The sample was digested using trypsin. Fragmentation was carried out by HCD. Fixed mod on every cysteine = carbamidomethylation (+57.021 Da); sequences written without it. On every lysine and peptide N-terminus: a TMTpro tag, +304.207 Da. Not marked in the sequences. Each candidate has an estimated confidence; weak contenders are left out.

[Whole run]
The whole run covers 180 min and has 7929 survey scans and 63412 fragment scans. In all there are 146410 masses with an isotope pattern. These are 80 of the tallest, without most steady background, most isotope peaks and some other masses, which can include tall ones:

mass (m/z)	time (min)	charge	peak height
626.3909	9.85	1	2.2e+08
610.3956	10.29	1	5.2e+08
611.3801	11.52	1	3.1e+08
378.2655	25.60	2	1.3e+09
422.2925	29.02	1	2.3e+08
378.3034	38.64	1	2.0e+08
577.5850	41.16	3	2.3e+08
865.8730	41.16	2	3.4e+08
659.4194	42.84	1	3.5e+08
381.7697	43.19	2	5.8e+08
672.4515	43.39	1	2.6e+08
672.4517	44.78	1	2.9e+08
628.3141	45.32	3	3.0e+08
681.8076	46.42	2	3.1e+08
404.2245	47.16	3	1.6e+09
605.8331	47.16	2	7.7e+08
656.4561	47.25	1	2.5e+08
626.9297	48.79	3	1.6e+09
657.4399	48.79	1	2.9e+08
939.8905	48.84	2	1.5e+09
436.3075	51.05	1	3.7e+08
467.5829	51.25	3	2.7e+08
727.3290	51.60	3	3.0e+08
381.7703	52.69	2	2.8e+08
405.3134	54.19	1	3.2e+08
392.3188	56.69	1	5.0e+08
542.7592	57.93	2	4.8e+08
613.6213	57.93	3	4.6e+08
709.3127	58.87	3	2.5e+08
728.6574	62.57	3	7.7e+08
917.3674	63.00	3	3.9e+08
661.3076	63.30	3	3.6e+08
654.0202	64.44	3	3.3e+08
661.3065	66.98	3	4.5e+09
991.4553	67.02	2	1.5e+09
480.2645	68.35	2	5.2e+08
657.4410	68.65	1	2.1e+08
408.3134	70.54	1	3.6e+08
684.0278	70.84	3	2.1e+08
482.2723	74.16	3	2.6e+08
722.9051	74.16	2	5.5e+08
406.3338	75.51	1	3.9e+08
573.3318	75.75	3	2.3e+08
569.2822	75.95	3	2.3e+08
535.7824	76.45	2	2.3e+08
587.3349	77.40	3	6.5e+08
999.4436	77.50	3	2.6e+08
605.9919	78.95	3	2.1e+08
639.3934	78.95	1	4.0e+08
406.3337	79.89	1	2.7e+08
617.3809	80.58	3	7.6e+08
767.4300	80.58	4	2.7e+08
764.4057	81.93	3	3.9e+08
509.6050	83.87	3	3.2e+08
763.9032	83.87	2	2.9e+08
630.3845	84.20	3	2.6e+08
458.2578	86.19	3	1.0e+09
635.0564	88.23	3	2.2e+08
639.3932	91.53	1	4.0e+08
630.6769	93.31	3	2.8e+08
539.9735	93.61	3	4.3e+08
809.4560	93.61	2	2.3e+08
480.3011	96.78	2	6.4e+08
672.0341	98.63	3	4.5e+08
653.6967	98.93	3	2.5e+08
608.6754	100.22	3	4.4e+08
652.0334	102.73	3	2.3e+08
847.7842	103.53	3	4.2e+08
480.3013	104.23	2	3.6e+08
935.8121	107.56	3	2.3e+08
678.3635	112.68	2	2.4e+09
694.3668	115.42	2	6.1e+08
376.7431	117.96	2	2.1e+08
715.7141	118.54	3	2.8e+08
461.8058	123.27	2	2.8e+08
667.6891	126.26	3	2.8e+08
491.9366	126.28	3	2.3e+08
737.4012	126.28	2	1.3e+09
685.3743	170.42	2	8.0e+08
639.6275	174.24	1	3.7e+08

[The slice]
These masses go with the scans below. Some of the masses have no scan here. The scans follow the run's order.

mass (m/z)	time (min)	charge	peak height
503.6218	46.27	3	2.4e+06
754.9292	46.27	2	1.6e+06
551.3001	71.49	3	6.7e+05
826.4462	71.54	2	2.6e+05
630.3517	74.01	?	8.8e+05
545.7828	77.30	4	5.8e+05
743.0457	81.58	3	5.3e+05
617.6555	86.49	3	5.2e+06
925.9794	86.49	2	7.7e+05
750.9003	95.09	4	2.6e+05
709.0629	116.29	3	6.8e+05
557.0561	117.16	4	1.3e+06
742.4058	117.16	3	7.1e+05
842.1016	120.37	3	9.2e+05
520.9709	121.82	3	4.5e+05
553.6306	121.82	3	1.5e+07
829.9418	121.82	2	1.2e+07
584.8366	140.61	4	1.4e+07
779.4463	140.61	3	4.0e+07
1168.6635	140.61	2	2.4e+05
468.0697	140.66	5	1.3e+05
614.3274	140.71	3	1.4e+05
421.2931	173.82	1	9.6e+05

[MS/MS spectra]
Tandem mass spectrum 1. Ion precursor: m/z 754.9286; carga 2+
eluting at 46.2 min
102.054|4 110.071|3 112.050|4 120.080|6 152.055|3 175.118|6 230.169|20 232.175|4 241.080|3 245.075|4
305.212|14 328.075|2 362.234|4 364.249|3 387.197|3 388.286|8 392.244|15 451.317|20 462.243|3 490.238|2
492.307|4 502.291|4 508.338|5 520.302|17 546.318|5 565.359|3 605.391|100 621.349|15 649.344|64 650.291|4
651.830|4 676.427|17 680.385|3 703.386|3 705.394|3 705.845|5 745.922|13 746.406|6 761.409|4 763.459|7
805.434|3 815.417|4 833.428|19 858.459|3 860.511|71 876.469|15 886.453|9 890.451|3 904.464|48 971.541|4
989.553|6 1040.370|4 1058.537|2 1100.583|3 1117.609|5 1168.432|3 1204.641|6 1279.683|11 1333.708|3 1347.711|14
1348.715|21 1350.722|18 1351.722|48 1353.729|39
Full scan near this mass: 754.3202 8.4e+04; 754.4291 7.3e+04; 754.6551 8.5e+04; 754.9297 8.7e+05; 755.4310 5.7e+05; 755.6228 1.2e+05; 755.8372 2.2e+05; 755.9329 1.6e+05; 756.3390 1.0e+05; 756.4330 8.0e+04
Candidate sequences:
1. SQEPSAPGK [confident, 99%]
What each peak is:
y1 451.317
y2 508.338
y3 605.391
y4 676.427
y5 763.459
y6 860.511
y7 989.553
y8 1117.609
b1 392.244
b2 520.302
b3 649.344
b5 833.428
b6 904.464
b8 1058.537
y7-18 971.541
y8-17 1100.583
b2-18 502.291
b5-18 815.417
b6-18 886.453
a1 364.249
a2 492.307
a3 621.349
a5 805.434
a6 876.469
precursor-18^2 745.922
Imm-E 102.054
cleaved tag 305.212

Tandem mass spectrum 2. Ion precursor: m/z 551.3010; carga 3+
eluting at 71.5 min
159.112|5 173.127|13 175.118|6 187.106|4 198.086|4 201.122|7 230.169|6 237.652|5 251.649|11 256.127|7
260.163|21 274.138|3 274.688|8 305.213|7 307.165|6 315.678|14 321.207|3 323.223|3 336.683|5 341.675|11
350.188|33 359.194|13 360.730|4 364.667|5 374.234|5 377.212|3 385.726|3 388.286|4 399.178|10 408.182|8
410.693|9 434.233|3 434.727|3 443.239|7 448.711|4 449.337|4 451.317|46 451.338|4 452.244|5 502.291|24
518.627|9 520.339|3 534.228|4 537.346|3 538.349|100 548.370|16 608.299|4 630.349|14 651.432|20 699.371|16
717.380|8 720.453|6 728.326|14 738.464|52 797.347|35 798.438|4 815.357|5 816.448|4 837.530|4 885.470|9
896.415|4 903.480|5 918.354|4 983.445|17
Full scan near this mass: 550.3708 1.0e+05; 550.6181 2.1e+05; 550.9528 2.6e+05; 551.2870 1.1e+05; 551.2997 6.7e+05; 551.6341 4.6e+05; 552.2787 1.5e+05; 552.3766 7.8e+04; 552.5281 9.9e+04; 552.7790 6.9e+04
Candidate sequences:
1. S(+79.97)QQSVSLSK [confident, 99%]
What each peak is:
y1 451.317
y2 538.349
y3 651.432
y4 738.464
y5 837.530
b3 728.326
b4 815.357
y2-18 520.339
y4-18 720.453
y4-18^2 360.730
b2-98 502.291
b3-98 630.349
b4-98 717.380
b4-18 797.347
b5-98 816.448
b5-18 896.415
b6-98 903.480
b6-18 983.445
int. SV-28 159.112
int. SL-28 173.127
int. SV 187.106
int. SL 201.122
int. SVS-18 256.127
int. SVS 274.138
cleaved tag 305.213

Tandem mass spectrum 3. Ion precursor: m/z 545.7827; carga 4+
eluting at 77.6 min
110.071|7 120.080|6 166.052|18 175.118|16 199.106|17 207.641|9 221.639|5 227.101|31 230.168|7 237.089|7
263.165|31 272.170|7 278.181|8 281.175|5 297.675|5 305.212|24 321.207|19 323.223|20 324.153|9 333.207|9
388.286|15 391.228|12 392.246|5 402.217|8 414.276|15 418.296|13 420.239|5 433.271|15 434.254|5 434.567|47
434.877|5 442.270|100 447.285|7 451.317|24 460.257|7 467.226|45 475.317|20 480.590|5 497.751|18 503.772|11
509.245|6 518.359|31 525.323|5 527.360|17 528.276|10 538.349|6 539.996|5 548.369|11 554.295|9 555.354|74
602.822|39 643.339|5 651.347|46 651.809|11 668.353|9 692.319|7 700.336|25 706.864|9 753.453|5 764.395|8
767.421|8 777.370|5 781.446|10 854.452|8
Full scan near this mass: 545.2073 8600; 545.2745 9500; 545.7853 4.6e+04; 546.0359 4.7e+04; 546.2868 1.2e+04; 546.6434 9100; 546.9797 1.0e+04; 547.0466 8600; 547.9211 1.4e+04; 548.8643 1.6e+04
Candidate sequences:
1. HIPEPPTSPLDS(+79.97)PRPR [confident, 99%]
What each peak is:
y1 175.118
y2 272.170
y4 525.323
y4^2 263.165
y5 692.319
y8^2 509.245
y11^2 651.809
y11^3 434.877
y12^2 700.336
y12^3 467.226
b1 442.270
b1^2 221.639
b2 555.354
b2^2 278.181
b4 781.446
b4^2 391.228
y5-98^2 297.675
y8-98^2 460.257
y9-98^2 503.772
y10-98^2 554.295
y11-98^2 602.822
y12-98^2 651.347
y14-98^2 764.395
a1 414.276
a2 527.360
a4 753.453
int. PT 199.106
int. PE 227.101
int. PEP 324.153
Imm-H 110.071
cleaved tag 305.212

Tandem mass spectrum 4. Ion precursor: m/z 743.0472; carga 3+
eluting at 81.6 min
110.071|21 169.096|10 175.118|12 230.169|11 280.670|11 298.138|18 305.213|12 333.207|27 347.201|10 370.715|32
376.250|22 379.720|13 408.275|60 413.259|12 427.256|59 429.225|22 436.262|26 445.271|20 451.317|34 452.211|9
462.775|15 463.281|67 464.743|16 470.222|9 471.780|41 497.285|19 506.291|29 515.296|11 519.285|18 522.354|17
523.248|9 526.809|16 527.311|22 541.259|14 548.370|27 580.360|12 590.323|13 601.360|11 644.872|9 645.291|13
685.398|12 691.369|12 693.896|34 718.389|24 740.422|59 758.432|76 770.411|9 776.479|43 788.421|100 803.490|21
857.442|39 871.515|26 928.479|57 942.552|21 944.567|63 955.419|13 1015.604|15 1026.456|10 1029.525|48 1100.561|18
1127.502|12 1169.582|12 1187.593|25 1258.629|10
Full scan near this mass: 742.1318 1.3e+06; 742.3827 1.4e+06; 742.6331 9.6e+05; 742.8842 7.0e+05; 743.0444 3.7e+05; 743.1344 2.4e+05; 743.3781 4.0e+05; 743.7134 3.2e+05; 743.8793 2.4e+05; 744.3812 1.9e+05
Candidate sequences:
1. ASPPTLASATAS(+79.97)PTATATAR [probable, 95%]
What each peak is:
y1 175.118
y3 347.201
y5 519.285
y6 590.323
y7 691.369
y8 788.421
y9 955.419
y10 1026.456
y11 1127.502
b1 376.250
b2 463.281
b5 758.432
b6 871.515
b7 942.552
y8-18 770.411
y9-98 857.442
y9-98^2 429.225
y10-98 928.479
y10-98^2 464.743
y11-98 1029.525
y12-98 1100.561
y13-98 1187.593
y14-98 1258.629
b2-18 445.271
b5-18 740.422
cleaved tag 305.213

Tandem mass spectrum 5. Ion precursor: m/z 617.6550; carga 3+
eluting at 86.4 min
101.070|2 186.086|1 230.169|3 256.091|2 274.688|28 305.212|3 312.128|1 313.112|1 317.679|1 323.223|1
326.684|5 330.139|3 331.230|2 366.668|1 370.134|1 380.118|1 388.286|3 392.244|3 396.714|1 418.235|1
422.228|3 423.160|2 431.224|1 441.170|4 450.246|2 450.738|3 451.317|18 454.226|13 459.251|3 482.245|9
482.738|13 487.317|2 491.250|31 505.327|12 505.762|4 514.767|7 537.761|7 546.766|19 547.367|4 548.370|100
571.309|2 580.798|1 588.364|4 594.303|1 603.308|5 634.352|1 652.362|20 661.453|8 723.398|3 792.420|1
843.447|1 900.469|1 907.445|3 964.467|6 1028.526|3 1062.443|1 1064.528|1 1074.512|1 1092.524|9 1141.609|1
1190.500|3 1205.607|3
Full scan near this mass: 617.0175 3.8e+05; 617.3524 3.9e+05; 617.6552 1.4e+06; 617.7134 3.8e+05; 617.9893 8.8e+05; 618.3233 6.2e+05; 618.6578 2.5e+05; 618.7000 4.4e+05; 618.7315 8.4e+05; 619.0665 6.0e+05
Candidate sequences:
1. SLM(+15.99)AS(+79.97)DGQLPK [confident, 99%]
What each peak is:
y1 451.317
y2 548.370
y2^2 274.688
y3 661.453
y3^2 331.230
b1 392.244
b2 505.327
b3 652.362
b4 723.398
b7 1062.443
b8 1190.500
b2-18 487.317
b3-64 588.364
b3-18 634.352
b5-98 792.420
b6-98 907.445
b7-98 964.467
b8-98 1092.524
b9-98 1205.607
int. GQ 186.086
Imm-Q 101.070
cleaved tag 305.212

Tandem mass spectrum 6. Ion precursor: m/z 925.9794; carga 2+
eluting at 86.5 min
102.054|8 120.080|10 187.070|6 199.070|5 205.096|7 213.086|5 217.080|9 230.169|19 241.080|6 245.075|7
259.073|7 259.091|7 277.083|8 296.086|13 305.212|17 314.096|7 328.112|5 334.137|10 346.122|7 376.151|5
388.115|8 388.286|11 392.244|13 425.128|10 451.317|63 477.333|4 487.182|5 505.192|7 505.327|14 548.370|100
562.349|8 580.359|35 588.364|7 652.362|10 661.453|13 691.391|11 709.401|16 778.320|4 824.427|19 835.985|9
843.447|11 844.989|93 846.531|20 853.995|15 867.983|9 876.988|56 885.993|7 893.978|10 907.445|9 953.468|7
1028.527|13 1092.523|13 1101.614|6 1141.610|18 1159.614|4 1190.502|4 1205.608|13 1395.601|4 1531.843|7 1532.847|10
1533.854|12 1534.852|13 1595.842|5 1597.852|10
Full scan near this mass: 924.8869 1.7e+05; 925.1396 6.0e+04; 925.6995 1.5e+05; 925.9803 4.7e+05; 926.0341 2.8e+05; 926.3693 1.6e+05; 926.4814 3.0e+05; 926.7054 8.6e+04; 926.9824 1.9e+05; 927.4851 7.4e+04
Same neutral mass as scan 5, at another charge and at about the same time. The peaks in common include that scan's b1, b2, b3, b8, y1, y2 and y3.
Candidate sequences:
1. SLM(+15.99)AS(+79.97)DGQLPK [probable, 95%]
What each peak is:
y1 451.317
y2 548.370
y3 661.453
y5 846.531
b1 392.244
b2 505.327
b3 652.362
b8 1190.502
y8-98 1101.614
b3-64 588.364
b6-98 907.445
b8-98 1092.523
b9-98 1205.608
a2 477.333
precursor-98^2 876.988
precursor-64^2 893.978
cleaved tag 305.212

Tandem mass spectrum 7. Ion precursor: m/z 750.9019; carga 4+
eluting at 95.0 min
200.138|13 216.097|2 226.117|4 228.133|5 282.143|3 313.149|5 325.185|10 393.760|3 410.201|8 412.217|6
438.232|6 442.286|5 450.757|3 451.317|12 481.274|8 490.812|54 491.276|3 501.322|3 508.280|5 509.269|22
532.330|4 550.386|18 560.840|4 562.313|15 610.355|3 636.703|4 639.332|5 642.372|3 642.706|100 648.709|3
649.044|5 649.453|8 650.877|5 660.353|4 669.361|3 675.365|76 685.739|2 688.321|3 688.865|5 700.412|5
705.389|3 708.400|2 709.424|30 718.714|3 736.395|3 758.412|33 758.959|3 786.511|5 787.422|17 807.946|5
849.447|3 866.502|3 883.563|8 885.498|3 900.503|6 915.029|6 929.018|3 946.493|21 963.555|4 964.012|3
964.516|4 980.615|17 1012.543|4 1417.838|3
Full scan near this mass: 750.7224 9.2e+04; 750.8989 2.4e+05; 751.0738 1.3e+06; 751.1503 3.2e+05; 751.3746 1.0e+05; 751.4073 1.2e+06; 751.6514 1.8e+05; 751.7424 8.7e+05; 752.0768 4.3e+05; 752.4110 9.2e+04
Candidate sequences:
1. ADAPQIQSSTSLVTS(+79.97)EPVTRPK [possible, 50%]
2. ADAPQIQSSTSLVT(+79.97)SEPVTRPK [unlikely, 25%]
The doubt is over which residue is modified.
What each peak is (first sequence):
y1 451.317
y6^2 501.322
b2 491.276
b3 562.313
b5 787.422
b6 900.503
y9-98^2 650.877
y10-98^2 700.412

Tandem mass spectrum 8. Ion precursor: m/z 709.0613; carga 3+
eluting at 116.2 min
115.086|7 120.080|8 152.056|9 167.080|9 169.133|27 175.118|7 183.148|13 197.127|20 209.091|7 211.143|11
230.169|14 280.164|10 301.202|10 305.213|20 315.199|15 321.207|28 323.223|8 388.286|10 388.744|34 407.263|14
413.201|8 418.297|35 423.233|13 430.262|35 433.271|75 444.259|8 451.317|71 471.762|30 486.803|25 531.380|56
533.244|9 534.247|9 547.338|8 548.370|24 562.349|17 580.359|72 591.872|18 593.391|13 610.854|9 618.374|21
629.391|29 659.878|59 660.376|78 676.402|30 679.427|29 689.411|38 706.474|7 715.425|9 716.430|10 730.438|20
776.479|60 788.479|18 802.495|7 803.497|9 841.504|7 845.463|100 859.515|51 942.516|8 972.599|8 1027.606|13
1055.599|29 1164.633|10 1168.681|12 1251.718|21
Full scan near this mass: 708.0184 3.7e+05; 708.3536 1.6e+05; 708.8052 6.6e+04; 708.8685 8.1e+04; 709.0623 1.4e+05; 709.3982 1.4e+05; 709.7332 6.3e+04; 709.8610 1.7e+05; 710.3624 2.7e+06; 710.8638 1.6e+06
Candidate sequences:
1. QPVTDPLLT(+79.97)PVEK [confident, 99%]
What each peak is:
y1 451.317
y2 580.359
y3 679.427
y4 776.479
y4^2 388.744
b1 433.271
b3 629.391
b4 730.438
b5 845.463
b6 942.516
b7 1055.599
b8 1168.681
y2-18 562.349
y5-98 859.515
y5-98^2 430.262
y6-98 972.599
y6-98^2 486.803
y8-98^2 591.872
b9-98 1251.718
a7 1027.606
precursor-98^3 676.402
int. PV-28 169.133
int. PL-28 183.148
int. PV 197.127
int. PL 211.143
int. PVTD 413.201
cleaved tag 305.213

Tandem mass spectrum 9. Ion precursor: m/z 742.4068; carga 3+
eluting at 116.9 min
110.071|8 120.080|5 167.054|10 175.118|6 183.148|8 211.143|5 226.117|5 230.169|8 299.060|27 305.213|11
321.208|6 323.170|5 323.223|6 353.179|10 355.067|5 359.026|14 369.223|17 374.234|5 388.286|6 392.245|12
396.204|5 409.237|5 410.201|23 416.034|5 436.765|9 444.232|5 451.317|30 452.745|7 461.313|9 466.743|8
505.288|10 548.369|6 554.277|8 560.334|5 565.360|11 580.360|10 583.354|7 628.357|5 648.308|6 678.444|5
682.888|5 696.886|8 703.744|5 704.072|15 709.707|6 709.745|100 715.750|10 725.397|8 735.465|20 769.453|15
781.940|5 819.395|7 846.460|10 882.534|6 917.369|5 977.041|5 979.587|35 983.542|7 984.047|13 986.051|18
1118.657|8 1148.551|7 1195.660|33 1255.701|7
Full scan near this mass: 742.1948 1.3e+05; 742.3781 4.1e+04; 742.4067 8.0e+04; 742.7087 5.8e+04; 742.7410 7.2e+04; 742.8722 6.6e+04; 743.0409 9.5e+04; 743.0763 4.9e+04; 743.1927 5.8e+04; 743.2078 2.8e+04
Candidate sequences:
1. RPPS(+79.97)IGDVFHGLNK [probable, 85%]
What each peak is:
y1 451.317
y2 565.360
y3 678.444
y4 735.465
y5^2 436.765
y7 1118.657
b1 461.313
b7^2 554.277
b7-98^2 505.288
b9-98 1255.701
b9-98^2 628.357
b10-98^2 696.886
b11-98^2 725.397
b12-98^2 781.940
precursor-98^3 709.745
Imm-H 110.071
Imm-F 120.080
cleaved tag 305.213

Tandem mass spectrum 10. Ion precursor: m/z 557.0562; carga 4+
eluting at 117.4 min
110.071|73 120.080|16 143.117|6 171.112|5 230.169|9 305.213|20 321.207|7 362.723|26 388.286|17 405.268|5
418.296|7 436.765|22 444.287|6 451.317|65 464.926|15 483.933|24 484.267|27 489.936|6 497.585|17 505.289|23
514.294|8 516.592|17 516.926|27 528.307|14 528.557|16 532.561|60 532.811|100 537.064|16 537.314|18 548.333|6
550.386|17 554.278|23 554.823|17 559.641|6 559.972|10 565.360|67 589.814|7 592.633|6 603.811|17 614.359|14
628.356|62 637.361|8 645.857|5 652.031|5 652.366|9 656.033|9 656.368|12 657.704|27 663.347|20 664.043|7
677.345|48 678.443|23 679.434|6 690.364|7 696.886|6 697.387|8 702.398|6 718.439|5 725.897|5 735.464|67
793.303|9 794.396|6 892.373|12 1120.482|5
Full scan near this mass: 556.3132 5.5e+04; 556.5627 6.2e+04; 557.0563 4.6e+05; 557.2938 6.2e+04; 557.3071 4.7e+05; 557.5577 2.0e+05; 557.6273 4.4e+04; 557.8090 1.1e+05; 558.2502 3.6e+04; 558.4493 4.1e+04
The same neutral mass as scan 9, in a different charge state. Recurring here: scan 9's b7^2, y1, y2, y3, y4 and y5^2.
Candidate sequences:
1. RPPS(+79.97)IGDVFHGLNK [confident, 98%]
What each peak is:
y1 451.317
y2 565.360
y3 678.443
y4 735.464
y5^2 436.765
y9^2 645.857
y10^2 702.398
b7^2 554.278
b8^2 603.811
b9^2 677.345
b10^3 497.585
b11^3 516.592
y2-17 548.333
y4-17 718.439
b4-98^2 362.723
b7-98^2 505.289
b8-98^2 554.823
b9-98^2 628.356
b10-98^2 696.886
precursor-98^4 532.561
int. IG-28 143.117
int. IG 171.112
Imm-H 110.071
Imm-F 120.080
cleaved tag 305.213
b11^3 isotope 516.926
precursor-98^4 isotope 532.811
b10-98^2 isotope 697.387

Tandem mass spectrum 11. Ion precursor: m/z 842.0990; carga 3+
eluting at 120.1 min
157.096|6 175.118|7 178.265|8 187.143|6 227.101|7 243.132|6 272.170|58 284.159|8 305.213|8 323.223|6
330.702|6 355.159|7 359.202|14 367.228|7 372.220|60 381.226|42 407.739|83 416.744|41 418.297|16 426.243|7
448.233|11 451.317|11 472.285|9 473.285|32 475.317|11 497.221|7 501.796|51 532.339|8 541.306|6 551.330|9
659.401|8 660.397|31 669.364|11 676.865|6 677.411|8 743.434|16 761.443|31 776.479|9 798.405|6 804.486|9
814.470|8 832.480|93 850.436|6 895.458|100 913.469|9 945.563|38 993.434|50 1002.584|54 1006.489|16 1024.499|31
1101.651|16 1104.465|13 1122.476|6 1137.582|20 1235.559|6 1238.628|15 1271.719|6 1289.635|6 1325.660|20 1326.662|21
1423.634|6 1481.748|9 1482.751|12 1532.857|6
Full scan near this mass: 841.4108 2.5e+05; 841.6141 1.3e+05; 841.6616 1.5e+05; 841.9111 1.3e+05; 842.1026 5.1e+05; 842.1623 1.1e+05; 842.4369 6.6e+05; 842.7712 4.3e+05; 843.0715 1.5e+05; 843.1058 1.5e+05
Candidate sequences:
1. LGGQTAIGVSTLEPEQS(+79.97)LSPR [confident, 98%]
What each peak is:
y1 175.118
y2 272.170
y3 359.202
y4 472.285
y8 993.434
y8^2 497.221
y9 1122.476
y10 1235.559
y12 1423.634
b1 418.297
b2 475.317
b3 532.339
b4 660.397
b5 761.443
b6 832.480
b7 945.563
b8 1002.584
b9 1101.651
y5-98 541.306
y6-98 669.364
y7-98 798.405
y8-98 895.458
y8-98^2 448.233
y9-98 1024.499
y9-18 1104.465
y10-98 1137.582
y11-98 1238.628
y12-98 1325.660
y14-98 1481.748
b5-18 743.434
b6-18 814.470
b11-18 1271.719
a6 804.486
int. GV 157.096
int. EP 227.101
int. LE 243.132
int. PEQ 355.159
cleaved tag 305.213
y12-98 isotope 1326.662
y14-98 isotope 1482.751

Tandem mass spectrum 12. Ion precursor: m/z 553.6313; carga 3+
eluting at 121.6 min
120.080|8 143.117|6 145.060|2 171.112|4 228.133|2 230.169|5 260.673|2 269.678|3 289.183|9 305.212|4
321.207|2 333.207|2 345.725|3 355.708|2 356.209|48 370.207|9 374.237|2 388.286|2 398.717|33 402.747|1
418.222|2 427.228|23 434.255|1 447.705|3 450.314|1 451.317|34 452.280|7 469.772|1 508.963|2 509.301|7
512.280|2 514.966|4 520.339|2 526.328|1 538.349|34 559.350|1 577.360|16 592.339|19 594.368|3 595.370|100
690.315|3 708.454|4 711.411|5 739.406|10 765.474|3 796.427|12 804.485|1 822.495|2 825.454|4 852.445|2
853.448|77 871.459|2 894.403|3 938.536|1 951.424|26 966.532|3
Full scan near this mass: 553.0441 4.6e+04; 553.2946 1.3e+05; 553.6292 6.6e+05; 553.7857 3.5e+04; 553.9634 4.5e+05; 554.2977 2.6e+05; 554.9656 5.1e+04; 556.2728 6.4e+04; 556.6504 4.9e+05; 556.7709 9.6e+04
Candidate sequences:
1. FGT(+79.97)FGGLGSK [confident, 99%]
What each peak is:
y1 451.317
y2 538.349
y2^2 269.678
y3 595.370
y4 708.454
y5 765.474
y6 822.495
b1 452.280
b2 509.301
b3 690.315
b5 894.403
b6 951.424
y2-18 520.339
y2-18^2 260.673
y3-18 577.360
y3-18^2 289.183
y4-18^2 345.725
y5-18^2 374.237
y6-18 804.485
y6-18^2 402.747
b3-98 592.339
b4-98 739.406
b5-98 796.427
b6-98 853.448
b7-98 966.532
int. GL-28 143.117
int. GS 145.060
int. GL 171.112
int. GGL 228.133
Imm-F 120.080
cleaved tag 305.212

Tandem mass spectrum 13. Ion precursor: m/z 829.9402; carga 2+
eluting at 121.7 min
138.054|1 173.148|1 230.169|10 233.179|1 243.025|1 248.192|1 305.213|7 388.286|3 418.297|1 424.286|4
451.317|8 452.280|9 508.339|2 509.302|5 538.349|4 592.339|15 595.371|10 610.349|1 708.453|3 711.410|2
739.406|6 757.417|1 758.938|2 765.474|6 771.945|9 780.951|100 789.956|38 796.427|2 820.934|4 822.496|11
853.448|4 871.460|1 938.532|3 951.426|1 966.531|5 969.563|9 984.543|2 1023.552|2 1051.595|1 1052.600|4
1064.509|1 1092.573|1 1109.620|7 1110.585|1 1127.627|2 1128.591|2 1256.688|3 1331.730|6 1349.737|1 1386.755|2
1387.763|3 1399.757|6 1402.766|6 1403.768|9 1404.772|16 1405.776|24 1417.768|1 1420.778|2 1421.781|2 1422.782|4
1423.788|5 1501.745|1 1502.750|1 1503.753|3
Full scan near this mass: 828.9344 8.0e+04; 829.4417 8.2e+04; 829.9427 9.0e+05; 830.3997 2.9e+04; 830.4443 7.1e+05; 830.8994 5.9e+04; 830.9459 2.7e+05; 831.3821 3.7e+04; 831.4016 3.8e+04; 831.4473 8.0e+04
The same neutral mass as scan 12, at another charge and at about the same time. Recurring here: scan 12's b2, b6, y1, y2, y3, y4, y5 and y6.
Candidate sequences:
1. FGT(+79.97)FGGLGSK [confident, 99%]
What each peak is:
y1 451.317
y2 538.349
y3 595.371
y4 708.453
y5 765.474
y6 822.496
y7 969.563
b1 452.280
b2 509.302
b6 951.426
b7 1064.509
y8-98 1052.600
y9-98 1109.620
b3-98 592.339
b4-98 739.406
b5-98 796.427
b6-98 853.448
b7-98 966.531
b8-98 1023.552
b9-98 1110.585
a1 424.286
precursor-98^2 780.951
precursor-18^2 820.934
cleaved tag 305.213

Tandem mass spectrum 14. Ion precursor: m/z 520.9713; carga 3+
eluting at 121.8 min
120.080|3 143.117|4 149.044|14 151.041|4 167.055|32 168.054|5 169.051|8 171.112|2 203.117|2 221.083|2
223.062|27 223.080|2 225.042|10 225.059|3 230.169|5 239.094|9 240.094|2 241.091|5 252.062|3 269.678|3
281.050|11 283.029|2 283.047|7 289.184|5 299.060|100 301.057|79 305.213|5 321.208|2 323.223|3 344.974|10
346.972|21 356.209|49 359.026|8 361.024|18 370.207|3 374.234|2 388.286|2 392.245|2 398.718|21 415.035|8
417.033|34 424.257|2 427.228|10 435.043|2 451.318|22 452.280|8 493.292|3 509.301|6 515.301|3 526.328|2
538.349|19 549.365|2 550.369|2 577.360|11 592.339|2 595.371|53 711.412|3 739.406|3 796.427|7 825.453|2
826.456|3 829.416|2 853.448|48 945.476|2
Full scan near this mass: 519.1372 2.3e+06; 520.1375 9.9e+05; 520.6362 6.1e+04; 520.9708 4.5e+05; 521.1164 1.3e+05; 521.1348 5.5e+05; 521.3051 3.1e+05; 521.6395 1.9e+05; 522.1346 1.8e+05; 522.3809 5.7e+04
Compared with scan 13, this peptide measures about 97.97 Da lighter. The peaks in common include that scan's b1, b2, y1, y2 and y3. Moved by the same mass: that scan's b6 to 853.448.
Candidate sequences:
1. FGT(-18.01)FGGLGSK [probable, 90%]
What each peak is:
y1 451.318
y2 538.349
y2^2 269.678
y3 595.371
b1 452.280
b2 509.301
b3 592.339
b4 739.406
b5 796.427
b6 853.448
y3-18 577.360
y3-18^2 289.184
y5-18^2 374.234
a4 711.412
a6 825.453
Imm-F 120.080
cleaved tag 305.213

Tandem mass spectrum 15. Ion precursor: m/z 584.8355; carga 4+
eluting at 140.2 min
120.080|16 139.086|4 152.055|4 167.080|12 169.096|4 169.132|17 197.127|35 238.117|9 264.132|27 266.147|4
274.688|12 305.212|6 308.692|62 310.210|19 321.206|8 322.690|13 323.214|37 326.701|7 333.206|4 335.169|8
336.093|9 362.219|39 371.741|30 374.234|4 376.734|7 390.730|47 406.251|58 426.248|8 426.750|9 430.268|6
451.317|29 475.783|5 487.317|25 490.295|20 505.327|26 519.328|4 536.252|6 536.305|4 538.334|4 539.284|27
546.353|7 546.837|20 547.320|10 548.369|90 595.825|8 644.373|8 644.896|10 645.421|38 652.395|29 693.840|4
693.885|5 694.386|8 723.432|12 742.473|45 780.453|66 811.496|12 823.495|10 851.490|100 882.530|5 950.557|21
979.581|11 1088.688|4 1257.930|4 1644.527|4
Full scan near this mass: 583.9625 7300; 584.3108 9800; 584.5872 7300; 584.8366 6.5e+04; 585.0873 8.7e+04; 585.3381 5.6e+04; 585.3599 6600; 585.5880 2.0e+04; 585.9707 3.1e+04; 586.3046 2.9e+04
Candidate sequences:
1. TVFAGAVPVLPAS(+79.97)PPPK [confident, 98%]
What each peak is:
y1 451.317
y2 548.369
y2^2 274.688
y3 645.421
y3^2 323.214
y4 742.473
y4^2 371.741
y7^2 539.284
y8^2 595.825
y10^2 693.885
b2 505.327
b3 652.395
b4 723.432
b5 780.453
b6 851.490
b7 950.557
y5-98 811.496
y5-98^2 406.251
y6-98 882.530
y7-98 979.581
y7-98^2 490.295
y8-98^2 546.837
y10-98^2 644.896
b2-18 487.317
a6 823.495
int. PA 169.096
int. VP-28 169.132
int. VP 197.127
int. PVL 310.210
int. PAS(+79.97) 336.093
Imm-F 120.080
cleaved tag 305.212
y10^2 isotope 694.386

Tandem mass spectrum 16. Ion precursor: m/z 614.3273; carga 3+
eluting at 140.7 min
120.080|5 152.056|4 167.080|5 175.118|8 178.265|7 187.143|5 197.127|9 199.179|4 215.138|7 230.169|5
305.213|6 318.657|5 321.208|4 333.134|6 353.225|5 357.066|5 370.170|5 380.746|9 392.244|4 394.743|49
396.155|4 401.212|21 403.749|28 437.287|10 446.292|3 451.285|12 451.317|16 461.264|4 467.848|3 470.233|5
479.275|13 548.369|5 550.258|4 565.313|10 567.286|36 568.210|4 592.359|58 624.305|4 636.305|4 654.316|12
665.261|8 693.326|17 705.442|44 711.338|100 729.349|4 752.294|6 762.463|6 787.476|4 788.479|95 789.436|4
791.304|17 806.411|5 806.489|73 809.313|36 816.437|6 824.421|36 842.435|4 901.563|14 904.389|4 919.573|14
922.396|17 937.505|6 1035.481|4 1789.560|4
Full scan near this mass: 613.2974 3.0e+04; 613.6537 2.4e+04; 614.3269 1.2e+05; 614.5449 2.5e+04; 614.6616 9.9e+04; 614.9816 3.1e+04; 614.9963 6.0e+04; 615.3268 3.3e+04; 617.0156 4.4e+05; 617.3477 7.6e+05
Candidate sequences:
1. SSLLTILGSPS(+79.97)PER [confident, 99%]
What each peak is:
y1 175.118
y3 401.212
y4 568.210
y5 665.261
y5^2 333.134
y6 752.294
y7 809.313
y8 922.396
y9 1035.481
b1 392.244
b2 479.275
b3 592.359
b4 705.442
b5 806.489
b6 919.573
y4-98 470.233
y5-98 567.286
y6-98 654.316
y7-98 711.338
y7-18 791.304
y7-18^2 396.155
y8-98 824.421
y8-18 904.389
y9-98 937.505
b2-18 461.264
b5-18 788.479
b6-18 901.563
a2 451.285
int. LT-28 187.143
int. LT-18 197.127
int. LT 215.138
cleaved tag 305.213

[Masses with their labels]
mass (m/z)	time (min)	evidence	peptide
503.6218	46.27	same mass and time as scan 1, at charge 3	SQEPSAPGK
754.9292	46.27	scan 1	SQEPSAPGK
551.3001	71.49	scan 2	S(+79.97)QQSVSLSK
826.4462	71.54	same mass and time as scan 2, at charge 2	S(+79.97)QQSVSLSK
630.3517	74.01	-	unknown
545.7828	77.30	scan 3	HIPEPPTSPLDS(+79.97)PRPR
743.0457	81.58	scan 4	ASPPTLASATAS(+79.97)PTATATAR
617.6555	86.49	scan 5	SLM(+15.99)AS(+79.97)DGQLPK
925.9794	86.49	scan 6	SLM(+15.99)AS(+79.97)DGQLPK
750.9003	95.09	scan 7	ADAPQIQSSTSLVTS(+79.97)EPVTRPK (only a guess)
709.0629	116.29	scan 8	QPVTDPLLT(+79.97)PVEK
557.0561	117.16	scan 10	RPPS(+79.97)IGDVFHGLNK
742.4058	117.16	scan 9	RPPS(+79.97)IGDVFHGLNK
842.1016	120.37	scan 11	LGGQTAIGVSTLEPEQS(+79.97)LSPR
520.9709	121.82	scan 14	FGT(-18.01)FGGLGSK
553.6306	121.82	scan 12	FGT(+79.97)FGGLGSK
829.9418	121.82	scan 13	FGT(+79.97)FGGLGSK
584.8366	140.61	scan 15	TVFAGAVPVLPAS(+79.97)PPPK
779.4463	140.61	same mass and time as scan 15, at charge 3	TVFAGAVPVLPAS(+79.97)PPPK
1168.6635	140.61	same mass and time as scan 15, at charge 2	TVFAGAVPVLPAS(+79.97)PPPK
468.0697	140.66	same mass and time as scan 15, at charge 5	TVFAGAVPVLPAS(+79.97)PPPK
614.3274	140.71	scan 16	SSLLTILGSPS(+79.97)PER
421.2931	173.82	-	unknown